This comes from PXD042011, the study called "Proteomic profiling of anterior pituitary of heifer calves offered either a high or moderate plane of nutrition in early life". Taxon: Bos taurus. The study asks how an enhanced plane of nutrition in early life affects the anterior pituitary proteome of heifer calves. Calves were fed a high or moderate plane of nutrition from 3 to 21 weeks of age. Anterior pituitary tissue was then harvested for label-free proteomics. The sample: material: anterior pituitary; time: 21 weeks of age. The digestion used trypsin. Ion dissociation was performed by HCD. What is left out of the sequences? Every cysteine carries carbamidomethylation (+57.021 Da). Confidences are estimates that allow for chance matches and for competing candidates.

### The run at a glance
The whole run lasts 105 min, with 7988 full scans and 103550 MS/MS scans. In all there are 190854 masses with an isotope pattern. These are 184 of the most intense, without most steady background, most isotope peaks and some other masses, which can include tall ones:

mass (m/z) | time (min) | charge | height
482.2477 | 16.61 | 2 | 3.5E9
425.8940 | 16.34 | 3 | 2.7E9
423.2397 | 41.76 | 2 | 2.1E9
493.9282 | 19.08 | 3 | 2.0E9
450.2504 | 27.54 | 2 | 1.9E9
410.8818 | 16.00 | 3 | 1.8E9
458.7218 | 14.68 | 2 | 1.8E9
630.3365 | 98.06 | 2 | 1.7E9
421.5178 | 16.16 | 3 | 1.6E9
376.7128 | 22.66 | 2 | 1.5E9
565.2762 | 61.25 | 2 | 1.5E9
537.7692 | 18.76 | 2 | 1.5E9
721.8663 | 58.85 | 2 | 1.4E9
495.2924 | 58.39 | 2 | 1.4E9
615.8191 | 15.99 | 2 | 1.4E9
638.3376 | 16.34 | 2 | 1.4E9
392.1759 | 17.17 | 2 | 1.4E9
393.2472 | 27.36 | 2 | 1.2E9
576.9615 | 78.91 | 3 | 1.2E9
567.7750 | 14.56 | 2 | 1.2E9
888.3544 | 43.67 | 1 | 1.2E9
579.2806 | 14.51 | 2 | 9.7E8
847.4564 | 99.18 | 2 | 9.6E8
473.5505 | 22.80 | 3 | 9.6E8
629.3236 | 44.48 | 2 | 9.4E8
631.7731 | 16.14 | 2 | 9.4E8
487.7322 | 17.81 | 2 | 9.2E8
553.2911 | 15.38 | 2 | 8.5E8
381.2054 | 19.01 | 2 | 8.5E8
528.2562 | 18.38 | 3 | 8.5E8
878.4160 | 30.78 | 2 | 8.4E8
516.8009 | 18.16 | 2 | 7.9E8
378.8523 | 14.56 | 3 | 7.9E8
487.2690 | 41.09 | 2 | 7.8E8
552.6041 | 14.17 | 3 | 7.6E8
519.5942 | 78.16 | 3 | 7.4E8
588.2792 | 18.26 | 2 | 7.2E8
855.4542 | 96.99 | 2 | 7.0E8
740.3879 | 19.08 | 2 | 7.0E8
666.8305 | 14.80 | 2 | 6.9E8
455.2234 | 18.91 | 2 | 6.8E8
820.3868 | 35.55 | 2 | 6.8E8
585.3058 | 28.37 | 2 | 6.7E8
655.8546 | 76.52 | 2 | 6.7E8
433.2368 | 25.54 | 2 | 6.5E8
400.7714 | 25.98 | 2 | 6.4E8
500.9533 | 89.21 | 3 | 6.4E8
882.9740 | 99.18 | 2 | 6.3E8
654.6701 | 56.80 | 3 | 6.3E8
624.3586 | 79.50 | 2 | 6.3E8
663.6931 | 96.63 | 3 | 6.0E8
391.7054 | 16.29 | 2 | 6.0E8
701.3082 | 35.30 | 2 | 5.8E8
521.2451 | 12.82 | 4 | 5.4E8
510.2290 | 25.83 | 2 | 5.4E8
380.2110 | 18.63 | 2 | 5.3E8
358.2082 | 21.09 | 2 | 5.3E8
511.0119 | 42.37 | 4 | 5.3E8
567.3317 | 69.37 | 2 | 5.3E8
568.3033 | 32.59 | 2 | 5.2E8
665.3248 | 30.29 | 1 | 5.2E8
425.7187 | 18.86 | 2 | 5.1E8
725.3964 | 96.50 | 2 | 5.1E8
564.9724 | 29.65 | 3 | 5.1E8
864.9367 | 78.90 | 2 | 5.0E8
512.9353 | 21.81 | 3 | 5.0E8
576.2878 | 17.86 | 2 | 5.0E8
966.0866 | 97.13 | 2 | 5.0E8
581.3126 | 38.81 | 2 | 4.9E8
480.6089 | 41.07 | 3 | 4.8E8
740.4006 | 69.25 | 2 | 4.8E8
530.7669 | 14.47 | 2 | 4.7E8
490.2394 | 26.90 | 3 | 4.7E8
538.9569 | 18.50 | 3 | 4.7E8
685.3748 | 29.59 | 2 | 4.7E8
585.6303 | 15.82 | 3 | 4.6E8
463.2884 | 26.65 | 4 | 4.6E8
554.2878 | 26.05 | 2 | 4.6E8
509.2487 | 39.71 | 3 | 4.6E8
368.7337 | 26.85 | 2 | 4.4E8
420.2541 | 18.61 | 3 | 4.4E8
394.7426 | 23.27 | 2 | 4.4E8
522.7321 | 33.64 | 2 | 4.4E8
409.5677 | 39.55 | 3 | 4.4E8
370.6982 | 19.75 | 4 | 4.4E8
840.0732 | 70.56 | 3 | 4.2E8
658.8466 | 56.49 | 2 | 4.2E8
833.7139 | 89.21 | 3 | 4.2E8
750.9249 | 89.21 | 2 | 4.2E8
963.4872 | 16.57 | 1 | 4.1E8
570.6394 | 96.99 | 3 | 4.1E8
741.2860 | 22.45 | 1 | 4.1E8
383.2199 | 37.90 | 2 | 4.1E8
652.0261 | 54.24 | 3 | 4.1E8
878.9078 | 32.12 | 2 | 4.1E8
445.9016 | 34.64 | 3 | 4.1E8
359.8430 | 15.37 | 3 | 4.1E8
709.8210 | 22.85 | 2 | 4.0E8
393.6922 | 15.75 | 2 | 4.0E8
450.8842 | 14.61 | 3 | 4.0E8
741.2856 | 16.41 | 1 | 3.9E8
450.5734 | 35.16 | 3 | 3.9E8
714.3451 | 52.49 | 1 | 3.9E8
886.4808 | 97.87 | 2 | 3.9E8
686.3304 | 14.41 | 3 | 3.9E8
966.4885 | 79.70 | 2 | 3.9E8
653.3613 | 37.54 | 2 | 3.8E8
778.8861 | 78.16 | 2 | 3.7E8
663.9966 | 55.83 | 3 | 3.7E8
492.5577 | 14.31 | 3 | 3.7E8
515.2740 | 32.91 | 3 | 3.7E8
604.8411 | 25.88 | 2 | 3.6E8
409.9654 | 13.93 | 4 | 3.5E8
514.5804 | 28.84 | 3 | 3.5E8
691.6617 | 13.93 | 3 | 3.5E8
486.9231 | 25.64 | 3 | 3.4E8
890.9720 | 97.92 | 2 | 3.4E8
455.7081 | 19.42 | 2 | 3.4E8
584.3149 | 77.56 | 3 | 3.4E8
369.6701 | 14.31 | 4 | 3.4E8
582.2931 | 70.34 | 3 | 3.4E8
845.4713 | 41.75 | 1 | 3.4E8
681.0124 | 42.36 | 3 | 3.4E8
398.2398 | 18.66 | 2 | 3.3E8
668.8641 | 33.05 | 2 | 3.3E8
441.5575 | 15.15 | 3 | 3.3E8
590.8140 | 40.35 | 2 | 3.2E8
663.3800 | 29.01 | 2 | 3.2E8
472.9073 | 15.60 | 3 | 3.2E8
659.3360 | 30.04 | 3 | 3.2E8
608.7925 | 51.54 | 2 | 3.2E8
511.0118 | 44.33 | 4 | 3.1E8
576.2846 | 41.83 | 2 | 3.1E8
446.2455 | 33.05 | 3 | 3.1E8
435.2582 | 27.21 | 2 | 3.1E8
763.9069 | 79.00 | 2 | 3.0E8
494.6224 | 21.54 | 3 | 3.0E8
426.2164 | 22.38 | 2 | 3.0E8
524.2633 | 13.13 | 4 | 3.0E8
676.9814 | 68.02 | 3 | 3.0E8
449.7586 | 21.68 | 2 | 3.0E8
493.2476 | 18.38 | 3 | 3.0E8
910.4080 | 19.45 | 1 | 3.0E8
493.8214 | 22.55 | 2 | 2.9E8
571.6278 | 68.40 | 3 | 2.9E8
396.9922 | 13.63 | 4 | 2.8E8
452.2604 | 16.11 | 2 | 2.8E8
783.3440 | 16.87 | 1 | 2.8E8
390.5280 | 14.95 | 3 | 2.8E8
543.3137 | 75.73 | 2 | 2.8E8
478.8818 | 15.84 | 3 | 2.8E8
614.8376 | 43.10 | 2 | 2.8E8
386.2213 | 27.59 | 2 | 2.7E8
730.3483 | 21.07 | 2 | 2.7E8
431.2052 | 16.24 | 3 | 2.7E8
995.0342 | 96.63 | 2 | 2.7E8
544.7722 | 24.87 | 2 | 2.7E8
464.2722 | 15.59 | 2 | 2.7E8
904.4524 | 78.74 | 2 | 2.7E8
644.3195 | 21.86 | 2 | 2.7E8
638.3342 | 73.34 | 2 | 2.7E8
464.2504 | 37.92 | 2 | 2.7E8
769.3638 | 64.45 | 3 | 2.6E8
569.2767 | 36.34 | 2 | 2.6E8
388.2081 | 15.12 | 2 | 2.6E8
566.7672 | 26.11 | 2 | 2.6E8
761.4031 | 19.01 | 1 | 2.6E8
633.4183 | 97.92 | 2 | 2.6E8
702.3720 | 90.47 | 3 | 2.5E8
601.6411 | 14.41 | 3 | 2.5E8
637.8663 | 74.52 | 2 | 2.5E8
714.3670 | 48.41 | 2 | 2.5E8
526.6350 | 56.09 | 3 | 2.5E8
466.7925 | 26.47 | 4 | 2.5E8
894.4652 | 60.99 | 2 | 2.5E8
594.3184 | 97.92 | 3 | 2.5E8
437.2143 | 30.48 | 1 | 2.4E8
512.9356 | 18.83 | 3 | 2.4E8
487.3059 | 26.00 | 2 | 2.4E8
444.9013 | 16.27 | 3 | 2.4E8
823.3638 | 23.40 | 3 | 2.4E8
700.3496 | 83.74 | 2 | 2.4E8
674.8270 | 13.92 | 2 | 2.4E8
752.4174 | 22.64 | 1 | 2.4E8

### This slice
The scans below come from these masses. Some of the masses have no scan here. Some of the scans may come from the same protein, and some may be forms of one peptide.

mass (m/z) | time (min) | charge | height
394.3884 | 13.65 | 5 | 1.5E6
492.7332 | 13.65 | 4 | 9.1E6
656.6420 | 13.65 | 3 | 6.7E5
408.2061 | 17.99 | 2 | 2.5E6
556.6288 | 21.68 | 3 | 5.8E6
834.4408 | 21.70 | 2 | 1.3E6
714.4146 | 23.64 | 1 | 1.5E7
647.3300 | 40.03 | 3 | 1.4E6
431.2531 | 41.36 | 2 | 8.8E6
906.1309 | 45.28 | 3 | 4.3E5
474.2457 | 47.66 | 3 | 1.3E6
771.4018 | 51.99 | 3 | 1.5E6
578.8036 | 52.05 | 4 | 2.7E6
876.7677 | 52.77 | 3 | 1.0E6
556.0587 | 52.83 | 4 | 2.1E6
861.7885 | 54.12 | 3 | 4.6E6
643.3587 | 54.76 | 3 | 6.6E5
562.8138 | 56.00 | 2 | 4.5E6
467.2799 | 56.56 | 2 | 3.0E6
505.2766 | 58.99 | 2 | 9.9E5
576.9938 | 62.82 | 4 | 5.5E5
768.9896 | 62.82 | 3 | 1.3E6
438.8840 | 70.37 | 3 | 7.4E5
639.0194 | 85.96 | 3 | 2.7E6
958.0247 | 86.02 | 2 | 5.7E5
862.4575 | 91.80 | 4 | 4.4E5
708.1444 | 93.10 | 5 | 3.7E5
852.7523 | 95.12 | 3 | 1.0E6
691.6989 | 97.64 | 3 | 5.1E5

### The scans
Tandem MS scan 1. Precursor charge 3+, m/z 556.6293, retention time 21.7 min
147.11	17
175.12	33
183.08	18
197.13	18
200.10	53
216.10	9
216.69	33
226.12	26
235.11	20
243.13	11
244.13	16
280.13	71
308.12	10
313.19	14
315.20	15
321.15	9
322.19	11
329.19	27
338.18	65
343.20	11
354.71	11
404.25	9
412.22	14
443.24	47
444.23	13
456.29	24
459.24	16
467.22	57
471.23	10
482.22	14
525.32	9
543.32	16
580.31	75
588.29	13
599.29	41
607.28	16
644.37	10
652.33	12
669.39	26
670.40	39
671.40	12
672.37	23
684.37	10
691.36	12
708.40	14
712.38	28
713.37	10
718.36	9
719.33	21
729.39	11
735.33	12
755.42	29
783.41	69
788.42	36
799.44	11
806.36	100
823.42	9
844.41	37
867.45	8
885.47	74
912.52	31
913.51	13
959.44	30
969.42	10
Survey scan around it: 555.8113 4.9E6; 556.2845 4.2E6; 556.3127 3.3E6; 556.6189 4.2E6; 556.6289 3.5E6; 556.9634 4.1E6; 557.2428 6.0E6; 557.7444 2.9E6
Suggested sequence: ERGQQLAPPTADAVSK (confidence 99%)
Explained peaks:
ion	m/z
y1	147.11
int QLA	313.19
y3-H2O	315.20
y4	404.25
y9^2	443.24
b4	471.23
int PPTAD	482.22
b5	599.29
a6	684.37
y7	691.36
b6	712.38
a7	755.42
b7	783.41
y8	788.42
y9-H2O	867.45
y9	885.47

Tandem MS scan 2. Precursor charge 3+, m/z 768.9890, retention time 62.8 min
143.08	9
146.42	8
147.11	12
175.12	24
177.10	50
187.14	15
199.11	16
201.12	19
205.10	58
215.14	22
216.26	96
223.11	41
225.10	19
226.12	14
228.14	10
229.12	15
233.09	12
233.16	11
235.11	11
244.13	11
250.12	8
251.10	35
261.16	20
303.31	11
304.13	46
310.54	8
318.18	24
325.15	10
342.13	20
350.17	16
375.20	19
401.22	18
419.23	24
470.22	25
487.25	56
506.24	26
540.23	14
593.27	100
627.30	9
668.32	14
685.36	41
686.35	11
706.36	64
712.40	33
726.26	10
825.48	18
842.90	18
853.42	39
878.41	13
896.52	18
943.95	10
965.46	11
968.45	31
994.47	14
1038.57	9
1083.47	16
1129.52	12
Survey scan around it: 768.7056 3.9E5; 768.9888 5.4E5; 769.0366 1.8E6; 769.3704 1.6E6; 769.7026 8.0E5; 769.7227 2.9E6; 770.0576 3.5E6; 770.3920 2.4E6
Suggested sequence: HSFKDFDDDNDDFLSMAER with an M+1 precursor (confidence 99%)
Explained peaks:
ion	m/z
y1	175.12
b2	225.10
y3	375.20
y4	506.24
y5	593.27
y6	706.36
b12^2	726.26
y7	853.42
y8	968.45
y9	1083.47

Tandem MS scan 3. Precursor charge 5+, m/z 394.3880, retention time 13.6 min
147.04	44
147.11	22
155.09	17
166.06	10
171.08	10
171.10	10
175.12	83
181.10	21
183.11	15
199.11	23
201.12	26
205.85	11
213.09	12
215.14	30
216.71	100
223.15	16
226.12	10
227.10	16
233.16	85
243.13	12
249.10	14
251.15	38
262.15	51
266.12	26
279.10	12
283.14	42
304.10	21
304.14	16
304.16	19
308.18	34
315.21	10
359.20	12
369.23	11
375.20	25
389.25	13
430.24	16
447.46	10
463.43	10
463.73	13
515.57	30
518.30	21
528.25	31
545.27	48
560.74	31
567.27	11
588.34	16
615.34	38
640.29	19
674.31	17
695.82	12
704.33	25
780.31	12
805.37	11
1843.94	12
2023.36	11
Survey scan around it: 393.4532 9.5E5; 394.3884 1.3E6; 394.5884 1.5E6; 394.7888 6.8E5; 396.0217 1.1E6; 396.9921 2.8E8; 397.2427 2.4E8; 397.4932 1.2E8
Suggested sequence: YFLHQSHEEREHAER (confidence 99%)
Explained peaks:
ion	m/z
y1	175.12
a2	283.14
y2	304.16
y3	375.20
y7^2	463.73
y12^3	515.57
y8^2	528.25
y10^2	640.29
y11-NH3^2	695.82
y11^2	704.33

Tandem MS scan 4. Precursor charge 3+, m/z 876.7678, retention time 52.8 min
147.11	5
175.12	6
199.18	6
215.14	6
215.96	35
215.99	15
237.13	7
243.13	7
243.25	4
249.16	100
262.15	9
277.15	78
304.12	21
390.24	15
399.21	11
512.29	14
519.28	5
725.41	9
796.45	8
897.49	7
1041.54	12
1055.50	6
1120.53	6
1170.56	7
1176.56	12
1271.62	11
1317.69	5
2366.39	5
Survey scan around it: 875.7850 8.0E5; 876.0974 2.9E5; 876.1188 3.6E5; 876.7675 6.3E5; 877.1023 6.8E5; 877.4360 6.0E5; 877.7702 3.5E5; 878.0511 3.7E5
Suggested sequence: YLLEGTAETHELTEGSTANVLHSR (confidence 99%)
Explained peaks:
ion	m/z
y1	175.12
int LT	215.14
int LE	243.13
a2	249.16
y2	262.15
b2	277.15
b3	390.24
y3	399.21
y4	512.29
b4	519.28
y6	725.41
y7	796.45
y8	897.49
y10	1041.54
y20^2	1055.50
y22^2	1176.56
y12	1271.62

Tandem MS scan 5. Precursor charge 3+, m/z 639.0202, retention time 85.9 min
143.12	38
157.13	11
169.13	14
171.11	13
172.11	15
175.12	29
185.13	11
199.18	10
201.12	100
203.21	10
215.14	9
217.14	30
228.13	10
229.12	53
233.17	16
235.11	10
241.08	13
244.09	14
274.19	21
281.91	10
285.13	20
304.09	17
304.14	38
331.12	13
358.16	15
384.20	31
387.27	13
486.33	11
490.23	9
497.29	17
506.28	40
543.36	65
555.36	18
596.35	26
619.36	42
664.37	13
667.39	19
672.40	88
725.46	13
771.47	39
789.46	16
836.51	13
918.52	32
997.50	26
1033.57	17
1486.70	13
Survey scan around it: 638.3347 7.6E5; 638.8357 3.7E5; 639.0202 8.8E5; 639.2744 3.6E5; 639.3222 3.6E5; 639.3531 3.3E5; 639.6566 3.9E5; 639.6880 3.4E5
Suggested sequence: FHVLVASQDFVEGVLVR (confidence 99%)
Explained peaks:
ion	m/z
y1	175.12
y2	274.19
b2	285.13
int SQD	331.12
b3	384.20
y3	387.27
y4	486.33
b4	497.29
y5	543.36
b5	596.35
b6	667.39
y6	672.40
y7	771.47
b9	997.50
y9	1033.57

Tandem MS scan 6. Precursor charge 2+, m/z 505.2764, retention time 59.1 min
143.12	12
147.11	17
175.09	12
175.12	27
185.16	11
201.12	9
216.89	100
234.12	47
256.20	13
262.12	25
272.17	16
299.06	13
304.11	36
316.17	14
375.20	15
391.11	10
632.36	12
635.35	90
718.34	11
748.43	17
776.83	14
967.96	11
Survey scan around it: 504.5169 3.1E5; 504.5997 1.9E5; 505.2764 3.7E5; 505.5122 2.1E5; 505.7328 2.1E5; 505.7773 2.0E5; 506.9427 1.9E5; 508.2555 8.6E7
Suggested sequence: NFLPYSLR (confidence 55%)
Explained peaks:
ion	m/z
y1	175.12
int SL	201.12
a2	234.12
b2	262.12
b3	375.20
y5	635.35
y6	748.43

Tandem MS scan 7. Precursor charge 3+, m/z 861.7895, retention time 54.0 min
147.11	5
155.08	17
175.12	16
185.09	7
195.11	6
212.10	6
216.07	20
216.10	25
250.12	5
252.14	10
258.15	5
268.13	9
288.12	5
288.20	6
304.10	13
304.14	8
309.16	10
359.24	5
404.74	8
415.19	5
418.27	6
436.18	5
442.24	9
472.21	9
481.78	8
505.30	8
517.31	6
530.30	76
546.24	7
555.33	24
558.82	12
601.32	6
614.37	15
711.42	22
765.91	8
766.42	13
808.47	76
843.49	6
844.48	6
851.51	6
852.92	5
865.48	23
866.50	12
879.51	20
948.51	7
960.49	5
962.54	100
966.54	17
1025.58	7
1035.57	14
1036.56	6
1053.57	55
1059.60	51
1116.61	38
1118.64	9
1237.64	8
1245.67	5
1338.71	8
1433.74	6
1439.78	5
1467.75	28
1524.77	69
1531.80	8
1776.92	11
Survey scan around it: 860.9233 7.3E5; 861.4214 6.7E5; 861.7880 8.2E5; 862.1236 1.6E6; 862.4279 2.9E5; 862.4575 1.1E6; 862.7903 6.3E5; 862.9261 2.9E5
Suggested sequence: VADRLPNLSSPSTEGPPGPPPGTALR (confidence 99%)
Explained peaks:
ion	m/z
int GP	155.08
y1	175.12
int SP	185.09
int PP	195.11
int PN	212.10
int GPP	252.14
a3	258.15
b3-H2O	268.13
int TEG	288.12
y2	288.20
int GPPG	309.16
y3	359.24
y8^2	404.74
int PSTE	415.19
b4	442.24
y10^2	481.78
y5	517.31
y11^2	530.30
b5	555.33
y12^2	558.82
y6	614.37
y7	711.42
y16^2	765.91
b7	766.42
y8	808.47
a8	851.51
y18^2	852.92
y9	865.48
b8	879.51
b9-H2O	948.51
y10	962.54
b9	966.54
b10-H2O	1035.57
b10-NH3	1036.56
b10	1053.57
y11	1059.60
y12	1116.61
b12	1237.64
y13	1245.67
b13	1338.71
y15	1433.74
b14	1467.75
b15	1524.77

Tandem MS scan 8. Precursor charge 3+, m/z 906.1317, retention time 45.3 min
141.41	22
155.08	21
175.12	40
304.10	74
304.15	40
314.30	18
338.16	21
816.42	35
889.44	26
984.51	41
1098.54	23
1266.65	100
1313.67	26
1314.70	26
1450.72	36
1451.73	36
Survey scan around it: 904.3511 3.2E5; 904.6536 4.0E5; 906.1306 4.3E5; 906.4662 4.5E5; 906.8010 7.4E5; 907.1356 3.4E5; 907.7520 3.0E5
Suggested sequence: VLSDRTPWGLSTHPAGGPAPTPSTGTR (confidence 60%)
Explained peaks:
ion	m/z
int GP	155.08
y1	175.12
y8	816.42
y10	984.51
y12	1098.54
y14	1266.65
b12	1313.67
b13	1450.72
b13 iso1	1451.73

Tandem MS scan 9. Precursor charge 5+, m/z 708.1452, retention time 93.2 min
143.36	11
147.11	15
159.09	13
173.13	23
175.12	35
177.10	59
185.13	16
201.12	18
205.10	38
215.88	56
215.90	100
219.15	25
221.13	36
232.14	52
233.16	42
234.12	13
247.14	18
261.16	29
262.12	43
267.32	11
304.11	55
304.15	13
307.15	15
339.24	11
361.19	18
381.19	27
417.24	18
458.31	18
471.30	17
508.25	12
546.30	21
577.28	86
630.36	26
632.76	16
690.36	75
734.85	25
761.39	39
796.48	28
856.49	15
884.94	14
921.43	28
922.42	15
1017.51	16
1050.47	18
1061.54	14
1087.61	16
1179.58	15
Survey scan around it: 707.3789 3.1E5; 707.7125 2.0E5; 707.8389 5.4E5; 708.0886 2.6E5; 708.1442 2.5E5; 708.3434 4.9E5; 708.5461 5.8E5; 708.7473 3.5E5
Suggested sequence: IFLQDIKKPDRDDWENGLTAMECALCLER (confidence 90%)
Explained peaks:
ion	m/z
W immonium	159.09
y1	175.12
a2	233.16
b2	261.16
y3	417.24
y4	577.28
y5	690.36
y6	761.39
y7	921.43
y8	1050.47

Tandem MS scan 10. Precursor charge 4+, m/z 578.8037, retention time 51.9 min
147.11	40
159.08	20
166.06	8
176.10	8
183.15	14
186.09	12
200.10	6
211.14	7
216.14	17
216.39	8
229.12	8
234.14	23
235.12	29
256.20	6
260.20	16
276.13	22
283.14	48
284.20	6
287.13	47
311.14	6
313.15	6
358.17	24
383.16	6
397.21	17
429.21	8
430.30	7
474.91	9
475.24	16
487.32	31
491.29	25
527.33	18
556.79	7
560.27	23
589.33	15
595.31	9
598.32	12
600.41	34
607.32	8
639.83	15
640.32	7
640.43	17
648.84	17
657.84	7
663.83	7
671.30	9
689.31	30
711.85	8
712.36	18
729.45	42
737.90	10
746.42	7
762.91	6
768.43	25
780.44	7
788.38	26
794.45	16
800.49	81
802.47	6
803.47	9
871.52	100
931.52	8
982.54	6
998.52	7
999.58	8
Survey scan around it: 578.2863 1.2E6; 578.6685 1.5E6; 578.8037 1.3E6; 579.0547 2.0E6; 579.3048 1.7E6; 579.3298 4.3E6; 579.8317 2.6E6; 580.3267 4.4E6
Suggested sequence: IRLEAYHTQTTPLVEYYSK (confidence 99%)
Explained peaks:
ion	m/z
y1	147.11
y2-H2O	216.14
y2	234.14
y3	397.21
b9^2	556.79
y4	560.27
b10-H2O^2	598.32
b10^2	607.32
b11-H2O^2	648.84
b11^2	657.84
y5-H2O	671.30
y5	689.31
b6	746.42
b13^2	762.91
y6	788.38
y8	998.52
Probably mixed in: TGQAAELGGLLK (2+, m/z 579.33): b2 159.08, y2 260.20, b3 287.13, b4 358.17, b5 429.21, y4 430.30, y5 487.32, y6 600.41, y7 729.45, y8 800.49, y9 871.52, y10 999.58

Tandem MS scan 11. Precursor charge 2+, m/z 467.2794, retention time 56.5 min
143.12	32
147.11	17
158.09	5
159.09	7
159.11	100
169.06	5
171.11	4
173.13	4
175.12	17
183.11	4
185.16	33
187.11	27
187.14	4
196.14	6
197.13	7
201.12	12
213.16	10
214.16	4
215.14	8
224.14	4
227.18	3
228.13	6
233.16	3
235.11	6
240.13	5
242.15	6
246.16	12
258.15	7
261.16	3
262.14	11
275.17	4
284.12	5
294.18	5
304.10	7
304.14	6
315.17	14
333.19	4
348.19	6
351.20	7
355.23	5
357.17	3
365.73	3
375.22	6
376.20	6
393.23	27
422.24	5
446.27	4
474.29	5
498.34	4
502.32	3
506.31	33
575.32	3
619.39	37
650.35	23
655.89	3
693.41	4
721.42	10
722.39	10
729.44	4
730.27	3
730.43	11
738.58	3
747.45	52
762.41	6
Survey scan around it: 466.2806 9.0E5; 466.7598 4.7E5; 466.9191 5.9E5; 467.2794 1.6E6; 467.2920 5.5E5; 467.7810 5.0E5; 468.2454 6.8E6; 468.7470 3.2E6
Suggested sequence: SVQLLFAR (confidence 99%)
Explained peaks:
ion	m/z
y1-NH3	158.09
a2	159.11
y1	175.12
b2	187.11
int QL-CO	214.16
int LL	227.18
int VQ	228.13
int LF-CO	233.16
int QL	242.15
y2	246.16
int LF	261.16
b3	315.17
int QLL	355.23
y3-NH3	376.20
y3	393.23
y4	506.31
y5	619.39
y6-NH3	730.43
y6	747.45

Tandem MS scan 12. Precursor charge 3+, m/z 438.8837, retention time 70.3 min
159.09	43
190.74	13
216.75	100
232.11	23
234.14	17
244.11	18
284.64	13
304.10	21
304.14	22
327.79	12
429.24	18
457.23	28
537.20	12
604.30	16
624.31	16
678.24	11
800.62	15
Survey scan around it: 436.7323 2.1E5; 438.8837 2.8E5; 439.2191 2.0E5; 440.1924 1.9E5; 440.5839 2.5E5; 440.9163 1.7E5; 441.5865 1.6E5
Suggested sequence: RGGWFSGFWSK (confidence 90%)
Explained peaks:
ion	m/z
W immonium	159.09
y2	234.14
a4	429.24
b4	457.23
b5	604.30
y5	624.31

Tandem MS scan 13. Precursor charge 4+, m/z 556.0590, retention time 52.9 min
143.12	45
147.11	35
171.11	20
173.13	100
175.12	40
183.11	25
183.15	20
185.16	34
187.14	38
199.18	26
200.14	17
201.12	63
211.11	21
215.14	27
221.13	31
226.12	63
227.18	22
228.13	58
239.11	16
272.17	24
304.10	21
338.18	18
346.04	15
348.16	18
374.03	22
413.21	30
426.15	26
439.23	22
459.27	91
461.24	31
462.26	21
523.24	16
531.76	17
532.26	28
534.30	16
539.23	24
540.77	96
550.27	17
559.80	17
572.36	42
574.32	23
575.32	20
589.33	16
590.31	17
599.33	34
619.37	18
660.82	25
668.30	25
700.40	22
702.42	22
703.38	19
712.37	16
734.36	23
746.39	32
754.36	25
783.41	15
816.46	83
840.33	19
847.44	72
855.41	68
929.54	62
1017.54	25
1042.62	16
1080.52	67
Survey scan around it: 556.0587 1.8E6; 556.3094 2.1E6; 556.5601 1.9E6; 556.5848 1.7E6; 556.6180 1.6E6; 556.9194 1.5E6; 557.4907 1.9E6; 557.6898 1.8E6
Suggested sequence: INLKPSYLIVPQTGFHHEK (confidence 99%)
Explained peaks:
ion	m/z
y1	147.11
a2	200.14
b2-NH3	211.11
b2	228.13
int PSY	348.16
y3	413.21
int PSYL	461.24
y9-H2O^2	531.76
y4-H2O	532.26
y9^2	540.77
y4	550.27
int PSYLI	574.32
y10^2	590.31
y12^2	703.38
y6	754.36
b7	816.46
y7	855.41
b8	929.54
b9	1042.62
y9	1080.52

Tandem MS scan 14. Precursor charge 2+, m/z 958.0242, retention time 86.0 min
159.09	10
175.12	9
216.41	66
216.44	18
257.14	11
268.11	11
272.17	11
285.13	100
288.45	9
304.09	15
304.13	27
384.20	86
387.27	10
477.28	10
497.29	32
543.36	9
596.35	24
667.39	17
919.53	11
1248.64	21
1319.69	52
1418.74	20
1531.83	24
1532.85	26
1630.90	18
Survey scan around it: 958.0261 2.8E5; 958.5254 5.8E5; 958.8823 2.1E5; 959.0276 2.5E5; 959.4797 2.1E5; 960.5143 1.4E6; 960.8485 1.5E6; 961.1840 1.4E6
The same neutral mass as scan 5, at another charge and at about the same time. The peaks in common include scan 5's b2, b3, b4, b5, b6, y1, y3 and y5.
Suggested sequence: FHVLVASQDFVEGVLVR (confidence 99%)
Explained peaks:
ion	m/z
y1	175.12
a2	257.14
b2	285.13
b3	384.20
y3	387.27
b4	497.29
y5	543.36
b5	596.35
b6	667.39
y11	1248.64
y12	1319.69
y13	1418.74
y14	1531.83
y14 iso1	1532.85
y15	1630.90

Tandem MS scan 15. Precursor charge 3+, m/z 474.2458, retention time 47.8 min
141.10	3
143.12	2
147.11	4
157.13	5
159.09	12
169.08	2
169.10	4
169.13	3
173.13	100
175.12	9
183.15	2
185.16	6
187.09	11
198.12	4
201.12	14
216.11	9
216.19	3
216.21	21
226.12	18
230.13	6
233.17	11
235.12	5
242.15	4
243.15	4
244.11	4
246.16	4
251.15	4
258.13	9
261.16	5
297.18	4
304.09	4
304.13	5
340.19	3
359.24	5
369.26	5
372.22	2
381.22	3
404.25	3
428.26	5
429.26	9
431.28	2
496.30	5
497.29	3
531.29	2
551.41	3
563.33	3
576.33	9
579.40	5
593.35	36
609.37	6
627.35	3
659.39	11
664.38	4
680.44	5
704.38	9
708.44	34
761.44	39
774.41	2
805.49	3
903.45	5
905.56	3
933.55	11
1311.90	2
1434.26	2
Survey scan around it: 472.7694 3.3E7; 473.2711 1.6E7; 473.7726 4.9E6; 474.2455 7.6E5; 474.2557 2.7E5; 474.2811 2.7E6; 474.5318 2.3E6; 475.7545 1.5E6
Suggested sequence: LFAWEDPTGTRK (confidence 90%)
Explained peaks:
ion	m/z
y1	147.11
W immonium	159.09
a2	233.17
b2	261.16
y6	659.39
y7	774.41
y8	903.45

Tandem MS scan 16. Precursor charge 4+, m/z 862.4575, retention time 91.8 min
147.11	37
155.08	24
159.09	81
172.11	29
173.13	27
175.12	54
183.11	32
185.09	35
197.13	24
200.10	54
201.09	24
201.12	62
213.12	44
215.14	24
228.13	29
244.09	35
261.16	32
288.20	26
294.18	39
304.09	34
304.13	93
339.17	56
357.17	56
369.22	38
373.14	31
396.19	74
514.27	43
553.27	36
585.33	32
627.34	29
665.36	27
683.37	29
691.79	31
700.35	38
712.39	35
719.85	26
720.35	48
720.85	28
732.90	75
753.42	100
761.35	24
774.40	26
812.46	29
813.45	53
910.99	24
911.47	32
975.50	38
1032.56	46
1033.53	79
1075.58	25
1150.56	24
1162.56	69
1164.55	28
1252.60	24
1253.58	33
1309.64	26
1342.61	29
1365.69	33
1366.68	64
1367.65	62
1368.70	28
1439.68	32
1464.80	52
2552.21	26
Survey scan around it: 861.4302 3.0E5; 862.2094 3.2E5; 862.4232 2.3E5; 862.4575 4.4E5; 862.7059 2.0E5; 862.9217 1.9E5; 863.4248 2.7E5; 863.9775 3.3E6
Suggested sequence: QAAEGILKAEEEILEDQLPMQNLKPAPVQNK with an M+2 precursor (confidence 90%)
Explained peaks:
ion	m/z
y1	147.11
a2	172.11
b2	200.10
y2	261.16
int DQL	357.17
int EDQ	373.14
b6-NH3	553.27
y5	585.33
b7-H2O	665.36
b7	683.37
y13^2	732.90
y7	753.42
y16^2	910.99
y17^2	975.50
b12-NH3	1252.60
b13-NH3	1365.69
y13	1464.80

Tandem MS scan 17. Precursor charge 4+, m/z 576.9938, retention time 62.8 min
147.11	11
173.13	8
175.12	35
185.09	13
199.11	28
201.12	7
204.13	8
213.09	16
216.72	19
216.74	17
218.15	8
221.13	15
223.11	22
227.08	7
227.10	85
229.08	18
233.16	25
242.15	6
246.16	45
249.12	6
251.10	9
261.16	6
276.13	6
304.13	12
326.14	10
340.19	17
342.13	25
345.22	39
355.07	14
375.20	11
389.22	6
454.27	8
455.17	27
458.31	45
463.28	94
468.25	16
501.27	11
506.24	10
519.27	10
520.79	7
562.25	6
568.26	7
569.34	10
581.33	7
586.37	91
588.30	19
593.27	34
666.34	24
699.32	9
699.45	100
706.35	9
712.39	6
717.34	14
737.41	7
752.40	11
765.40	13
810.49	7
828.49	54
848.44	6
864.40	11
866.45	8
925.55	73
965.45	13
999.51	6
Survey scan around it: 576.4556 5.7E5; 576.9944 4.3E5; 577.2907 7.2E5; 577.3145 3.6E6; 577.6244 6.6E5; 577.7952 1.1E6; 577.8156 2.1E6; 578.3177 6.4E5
Suggested sequence: HSFKDFDDDNDDFLSMAER with an M+1 precursor (confidence 90%)
Explained peaks:
ion	m/z
y1	175.12
y3	375.20
y4	506.24
y5	593.27
y6	706.35

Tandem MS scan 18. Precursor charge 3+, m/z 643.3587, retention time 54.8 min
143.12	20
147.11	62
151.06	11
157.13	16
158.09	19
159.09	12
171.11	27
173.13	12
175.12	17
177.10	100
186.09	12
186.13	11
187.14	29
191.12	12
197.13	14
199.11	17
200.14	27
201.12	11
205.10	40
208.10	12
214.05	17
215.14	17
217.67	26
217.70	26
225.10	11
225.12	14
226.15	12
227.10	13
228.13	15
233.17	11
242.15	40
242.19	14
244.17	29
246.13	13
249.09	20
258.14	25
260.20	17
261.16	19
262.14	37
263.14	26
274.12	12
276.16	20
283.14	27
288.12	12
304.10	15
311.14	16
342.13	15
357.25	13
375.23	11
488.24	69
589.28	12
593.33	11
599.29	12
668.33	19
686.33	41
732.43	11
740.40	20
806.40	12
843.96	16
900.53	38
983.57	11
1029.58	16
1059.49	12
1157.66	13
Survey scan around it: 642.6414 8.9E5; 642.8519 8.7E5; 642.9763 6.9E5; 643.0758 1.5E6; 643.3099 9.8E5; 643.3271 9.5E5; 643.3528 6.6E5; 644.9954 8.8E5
Suggested sequence: IQETGEIKEPLEISTLK (confidence 90%)
Explained peaks:
ion	m/z
y1	147.11
b2-NH3	225.12
b2	242.15
y2-H2O	242.19
y2	260.20
y15^2	843.96
y8	900.53
y9	1029.58

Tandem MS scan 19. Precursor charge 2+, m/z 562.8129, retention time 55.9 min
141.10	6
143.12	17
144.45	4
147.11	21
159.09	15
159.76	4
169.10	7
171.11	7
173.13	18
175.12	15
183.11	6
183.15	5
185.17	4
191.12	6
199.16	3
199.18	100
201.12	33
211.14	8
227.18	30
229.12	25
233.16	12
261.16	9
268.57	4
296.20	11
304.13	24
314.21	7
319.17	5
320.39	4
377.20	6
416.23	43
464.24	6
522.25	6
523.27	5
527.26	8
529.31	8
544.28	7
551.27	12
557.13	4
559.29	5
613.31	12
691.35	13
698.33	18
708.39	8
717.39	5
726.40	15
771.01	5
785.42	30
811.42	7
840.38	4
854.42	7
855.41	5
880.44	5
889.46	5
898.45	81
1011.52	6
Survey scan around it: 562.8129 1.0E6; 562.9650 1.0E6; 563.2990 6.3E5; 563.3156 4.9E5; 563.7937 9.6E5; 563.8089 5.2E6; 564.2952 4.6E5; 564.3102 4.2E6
Suggested sequence: IISIFSSTEK (confidence 99%)
Explained peaks:
ion	m/z
y1	147.11
int IS-CO	173.13
int IS-H2O	183.11
a2	199.18
int IS	201.12
b2	227.18
int IF-CO	233.16
int IF	261.16
b3-H2O	296.20
b3	314.21
y3	377.20
y4	464.24
y5	551.27
y6	698.33
y7	811.42
y8-H2O	880.44
y8	898.45
y9	1011.52

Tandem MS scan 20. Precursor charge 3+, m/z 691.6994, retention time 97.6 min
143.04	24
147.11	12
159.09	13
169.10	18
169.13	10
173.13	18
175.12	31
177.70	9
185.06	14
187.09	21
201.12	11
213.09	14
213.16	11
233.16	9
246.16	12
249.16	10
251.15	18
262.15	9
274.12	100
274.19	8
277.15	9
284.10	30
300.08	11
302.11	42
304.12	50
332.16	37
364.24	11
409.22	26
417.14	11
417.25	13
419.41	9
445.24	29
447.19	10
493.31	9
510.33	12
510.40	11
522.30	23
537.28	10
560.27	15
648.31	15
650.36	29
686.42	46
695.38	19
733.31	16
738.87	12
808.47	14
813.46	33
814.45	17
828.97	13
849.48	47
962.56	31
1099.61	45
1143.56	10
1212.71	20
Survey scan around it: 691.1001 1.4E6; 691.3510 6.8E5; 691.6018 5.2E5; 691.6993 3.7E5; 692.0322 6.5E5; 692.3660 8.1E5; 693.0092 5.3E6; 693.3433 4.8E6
Suggested sequence: DWDPAYIIHLYPTVTLR (confidence 99%)
Explained peaks:
ion	m/z
W immonium	159.09
y1	175.12
a2	274.12
b2-H2O	284.10
b2	302.11
int PAY	332.16
int IIH	364.24
b3	417.14
int PAYI	445.24
int DPAY	447.19
y6	686.42
y14^2	828.97
y7	849.48
y8	962.56
y9	1099.61
y10	1212.71

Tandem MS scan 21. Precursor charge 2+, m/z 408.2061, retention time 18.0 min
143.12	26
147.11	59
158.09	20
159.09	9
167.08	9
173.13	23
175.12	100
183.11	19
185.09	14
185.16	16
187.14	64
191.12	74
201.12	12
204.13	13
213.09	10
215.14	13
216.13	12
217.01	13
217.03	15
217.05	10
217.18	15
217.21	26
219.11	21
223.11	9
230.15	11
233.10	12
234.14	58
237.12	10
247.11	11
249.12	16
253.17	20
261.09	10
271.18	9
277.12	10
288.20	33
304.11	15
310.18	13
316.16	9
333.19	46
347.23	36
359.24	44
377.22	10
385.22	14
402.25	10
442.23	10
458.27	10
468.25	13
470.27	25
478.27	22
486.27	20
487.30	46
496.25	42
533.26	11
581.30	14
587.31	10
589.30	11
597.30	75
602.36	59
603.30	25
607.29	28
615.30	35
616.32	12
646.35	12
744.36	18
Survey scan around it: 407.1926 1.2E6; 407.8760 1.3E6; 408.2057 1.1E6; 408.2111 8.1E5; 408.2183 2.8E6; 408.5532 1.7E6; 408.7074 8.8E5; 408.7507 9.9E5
Suggested sequence: AFTYGTR (confidence 99%)
Explained peaks:
ion	m/z
y1-NH3	158.09
y1	175.12
a2	191.12
b2	219.11
y3-NH3	316.16
y3	333.19
y4	496.25
y5	597.30

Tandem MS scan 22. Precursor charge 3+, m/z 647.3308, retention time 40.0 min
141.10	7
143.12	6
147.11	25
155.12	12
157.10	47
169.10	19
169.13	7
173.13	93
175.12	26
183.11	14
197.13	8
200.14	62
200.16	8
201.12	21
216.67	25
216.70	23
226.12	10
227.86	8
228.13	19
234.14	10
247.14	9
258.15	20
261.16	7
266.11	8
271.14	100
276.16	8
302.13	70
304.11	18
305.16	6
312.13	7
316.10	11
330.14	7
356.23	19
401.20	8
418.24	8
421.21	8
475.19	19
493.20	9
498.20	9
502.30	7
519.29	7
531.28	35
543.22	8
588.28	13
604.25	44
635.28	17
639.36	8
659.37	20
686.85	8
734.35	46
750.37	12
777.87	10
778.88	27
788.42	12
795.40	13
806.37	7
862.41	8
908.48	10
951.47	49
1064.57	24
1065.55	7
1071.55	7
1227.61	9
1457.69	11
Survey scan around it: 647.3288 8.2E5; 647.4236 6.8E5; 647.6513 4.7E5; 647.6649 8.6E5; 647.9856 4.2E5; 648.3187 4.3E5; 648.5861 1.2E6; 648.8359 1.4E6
Suggested sequence: GVNIGGAGSYIYEKPSAEK (confidence 99%)
Explained peaks:
ion	m/z
y1	147.11
b2	157.10
int IGG	228.13
y2-H2O	258.15
b3	271.14
y2	276.16
int YEK	421.21
y5	531.28
y6	659.37
y14^2	750.37
y15^2	778.88
y7	788.42
y8	951.47
y9	1064.57
y10	1227.61

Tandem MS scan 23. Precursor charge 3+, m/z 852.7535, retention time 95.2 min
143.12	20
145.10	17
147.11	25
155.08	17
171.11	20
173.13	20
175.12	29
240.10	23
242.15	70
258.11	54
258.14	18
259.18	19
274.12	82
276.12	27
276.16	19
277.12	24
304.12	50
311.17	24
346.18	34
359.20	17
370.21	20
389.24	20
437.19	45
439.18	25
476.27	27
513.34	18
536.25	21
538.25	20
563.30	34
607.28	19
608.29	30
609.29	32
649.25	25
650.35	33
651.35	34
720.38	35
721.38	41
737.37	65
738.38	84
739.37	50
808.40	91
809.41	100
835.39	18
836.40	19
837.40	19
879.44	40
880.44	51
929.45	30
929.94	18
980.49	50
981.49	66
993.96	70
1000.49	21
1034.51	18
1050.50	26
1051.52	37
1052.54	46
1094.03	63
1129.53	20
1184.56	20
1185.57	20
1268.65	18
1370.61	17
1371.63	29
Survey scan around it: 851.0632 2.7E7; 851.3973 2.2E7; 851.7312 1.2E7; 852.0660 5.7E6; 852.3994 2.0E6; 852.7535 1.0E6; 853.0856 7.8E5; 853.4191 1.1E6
Suggested sequence: AGLQSLEASGRLEDEFDMFALTR (confidence 90%)
Explained peaks:
ion	m/z
y1	175.12
b3	242.15
b4	370.21
y3	389.24
y6-H2O	720.38
y7-NH3	836.40
y7-NH3 iso1	837.40
y16^2	929.45
y17^2	993.96
y8	1000.49
y18^2	1050.50
b11-H2O	1052.54
y19^2	1094.03
y9	1129.53

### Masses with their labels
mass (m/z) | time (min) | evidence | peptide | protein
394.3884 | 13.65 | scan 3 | YFLHQSHEEREHAER | FTH1
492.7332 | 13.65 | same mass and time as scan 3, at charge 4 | YFLHQSHEEREHAER | FTH1
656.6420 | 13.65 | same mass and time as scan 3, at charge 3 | YFLHQSHEEREHAER | FTH1
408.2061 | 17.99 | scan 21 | AFTYGTR | ANO10
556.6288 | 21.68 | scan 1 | ERGQQLAPPTADAVSK | NDUFV3
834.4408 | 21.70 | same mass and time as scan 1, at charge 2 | ERGQQLAPPTADAVSK | NDUFV3
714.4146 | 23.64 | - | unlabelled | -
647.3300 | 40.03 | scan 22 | GVNIGGAGSYIYEKPSAEK | CRIP2
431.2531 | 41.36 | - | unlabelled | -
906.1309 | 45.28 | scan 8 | VLSDRTPWGLSTHPAGGPAPTPSTGTR (uncertain) | NDUFV3, if the peptide is right
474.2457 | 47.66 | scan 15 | LFAWEDPTGTRK | VPS13C
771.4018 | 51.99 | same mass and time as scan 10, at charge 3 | IRLEAYHTQTTPLVEYYSK | AK2
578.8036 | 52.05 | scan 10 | IRLEAYHTQTTPLVEYYSK | AK2
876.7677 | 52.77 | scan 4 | YLLEGTAETHELTEGSTANVLHSR | VPS13C
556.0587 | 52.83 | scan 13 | INLKPSYLIVPQTGFHHEK | VPS13C
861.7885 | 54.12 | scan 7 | VADRLPNLSSPSTEGPPGPPPGTALR | TOM1
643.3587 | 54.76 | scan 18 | IQETGEIKEPLEISTLK | VPS13C
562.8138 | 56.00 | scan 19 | IISIFSSTEK | PAK2
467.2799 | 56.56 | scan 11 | SVQLLFAR | VPS13C
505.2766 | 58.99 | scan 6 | NFLPYSLR (uncertain) | VPS13C, if the peptide is right
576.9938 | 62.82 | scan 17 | HSFKDFDDDNDDFLSMAER with an M+1 precursor | ANO10
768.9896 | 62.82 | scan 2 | HSFKDFDDDNDDFLSMAER with an M+1 precursor | ANO10
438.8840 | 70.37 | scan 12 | RGGWFSGFWSK | VPS13C
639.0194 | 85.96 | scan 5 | FHVLVASQDFVEGVLVR | TOM1
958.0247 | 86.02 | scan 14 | FHVLVASQDFVEGVLVR | TOM1
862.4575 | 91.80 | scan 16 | QAAEGILKAEEEILEDQLPMQNLKPAPVQNK with an M+2 precursor | NDUFV3
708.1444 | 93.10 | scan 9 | IFLQDIKKPDRDDWENGLTAMECALCLER | FTH1
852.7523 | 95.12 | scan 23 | AGLQSLEASGRLEDEFDMFALTR | TOM1
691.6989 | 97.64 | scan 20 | DWDPAYIIHLYPTVTLR | VPS13C

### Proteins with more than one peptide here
- Scans 1 and 16: 2 peptides of NADH:ubiquinone oxidoreductase subunit V3 (NDUFV3, A0A3Q1N7L1). These scans cover residues 100-115 and 396-426 of its 512 residues. Scan 8 may belong here too.
- Scans 2, 17 and 21: 2 peptides of Anoctamin (ANO10, A0AAA9SX05). These scans cover residues 99-124 of its 669 residues.
- Scans 3 and 9: 2 peptides of Ferritin heavy chain (FTH1, O46414). These scans cover residues 55-69 and 81-109 of its 181 residues.
- Scans 4, 11, 12, 13, 15, 18 and 20: 7 peptides of Vacuolar protein sorting 13 homolog C (VPS13C, E1BPX1). These scans cover residues 470-480, 692-710, 755-762, 1385-1401, 2657-2673, 2682-2705 and 3008-3019 of its 3753 residues. Scan 6 may belong here too.
- Scans 5, 7, 14 and 23: 3 peptides of Target of myb1 membrane trafficking protein (TOM1, A0A3Q1MAL1). These scans cover residues 85-101, 351-373 and 471-496 of its 510 residues.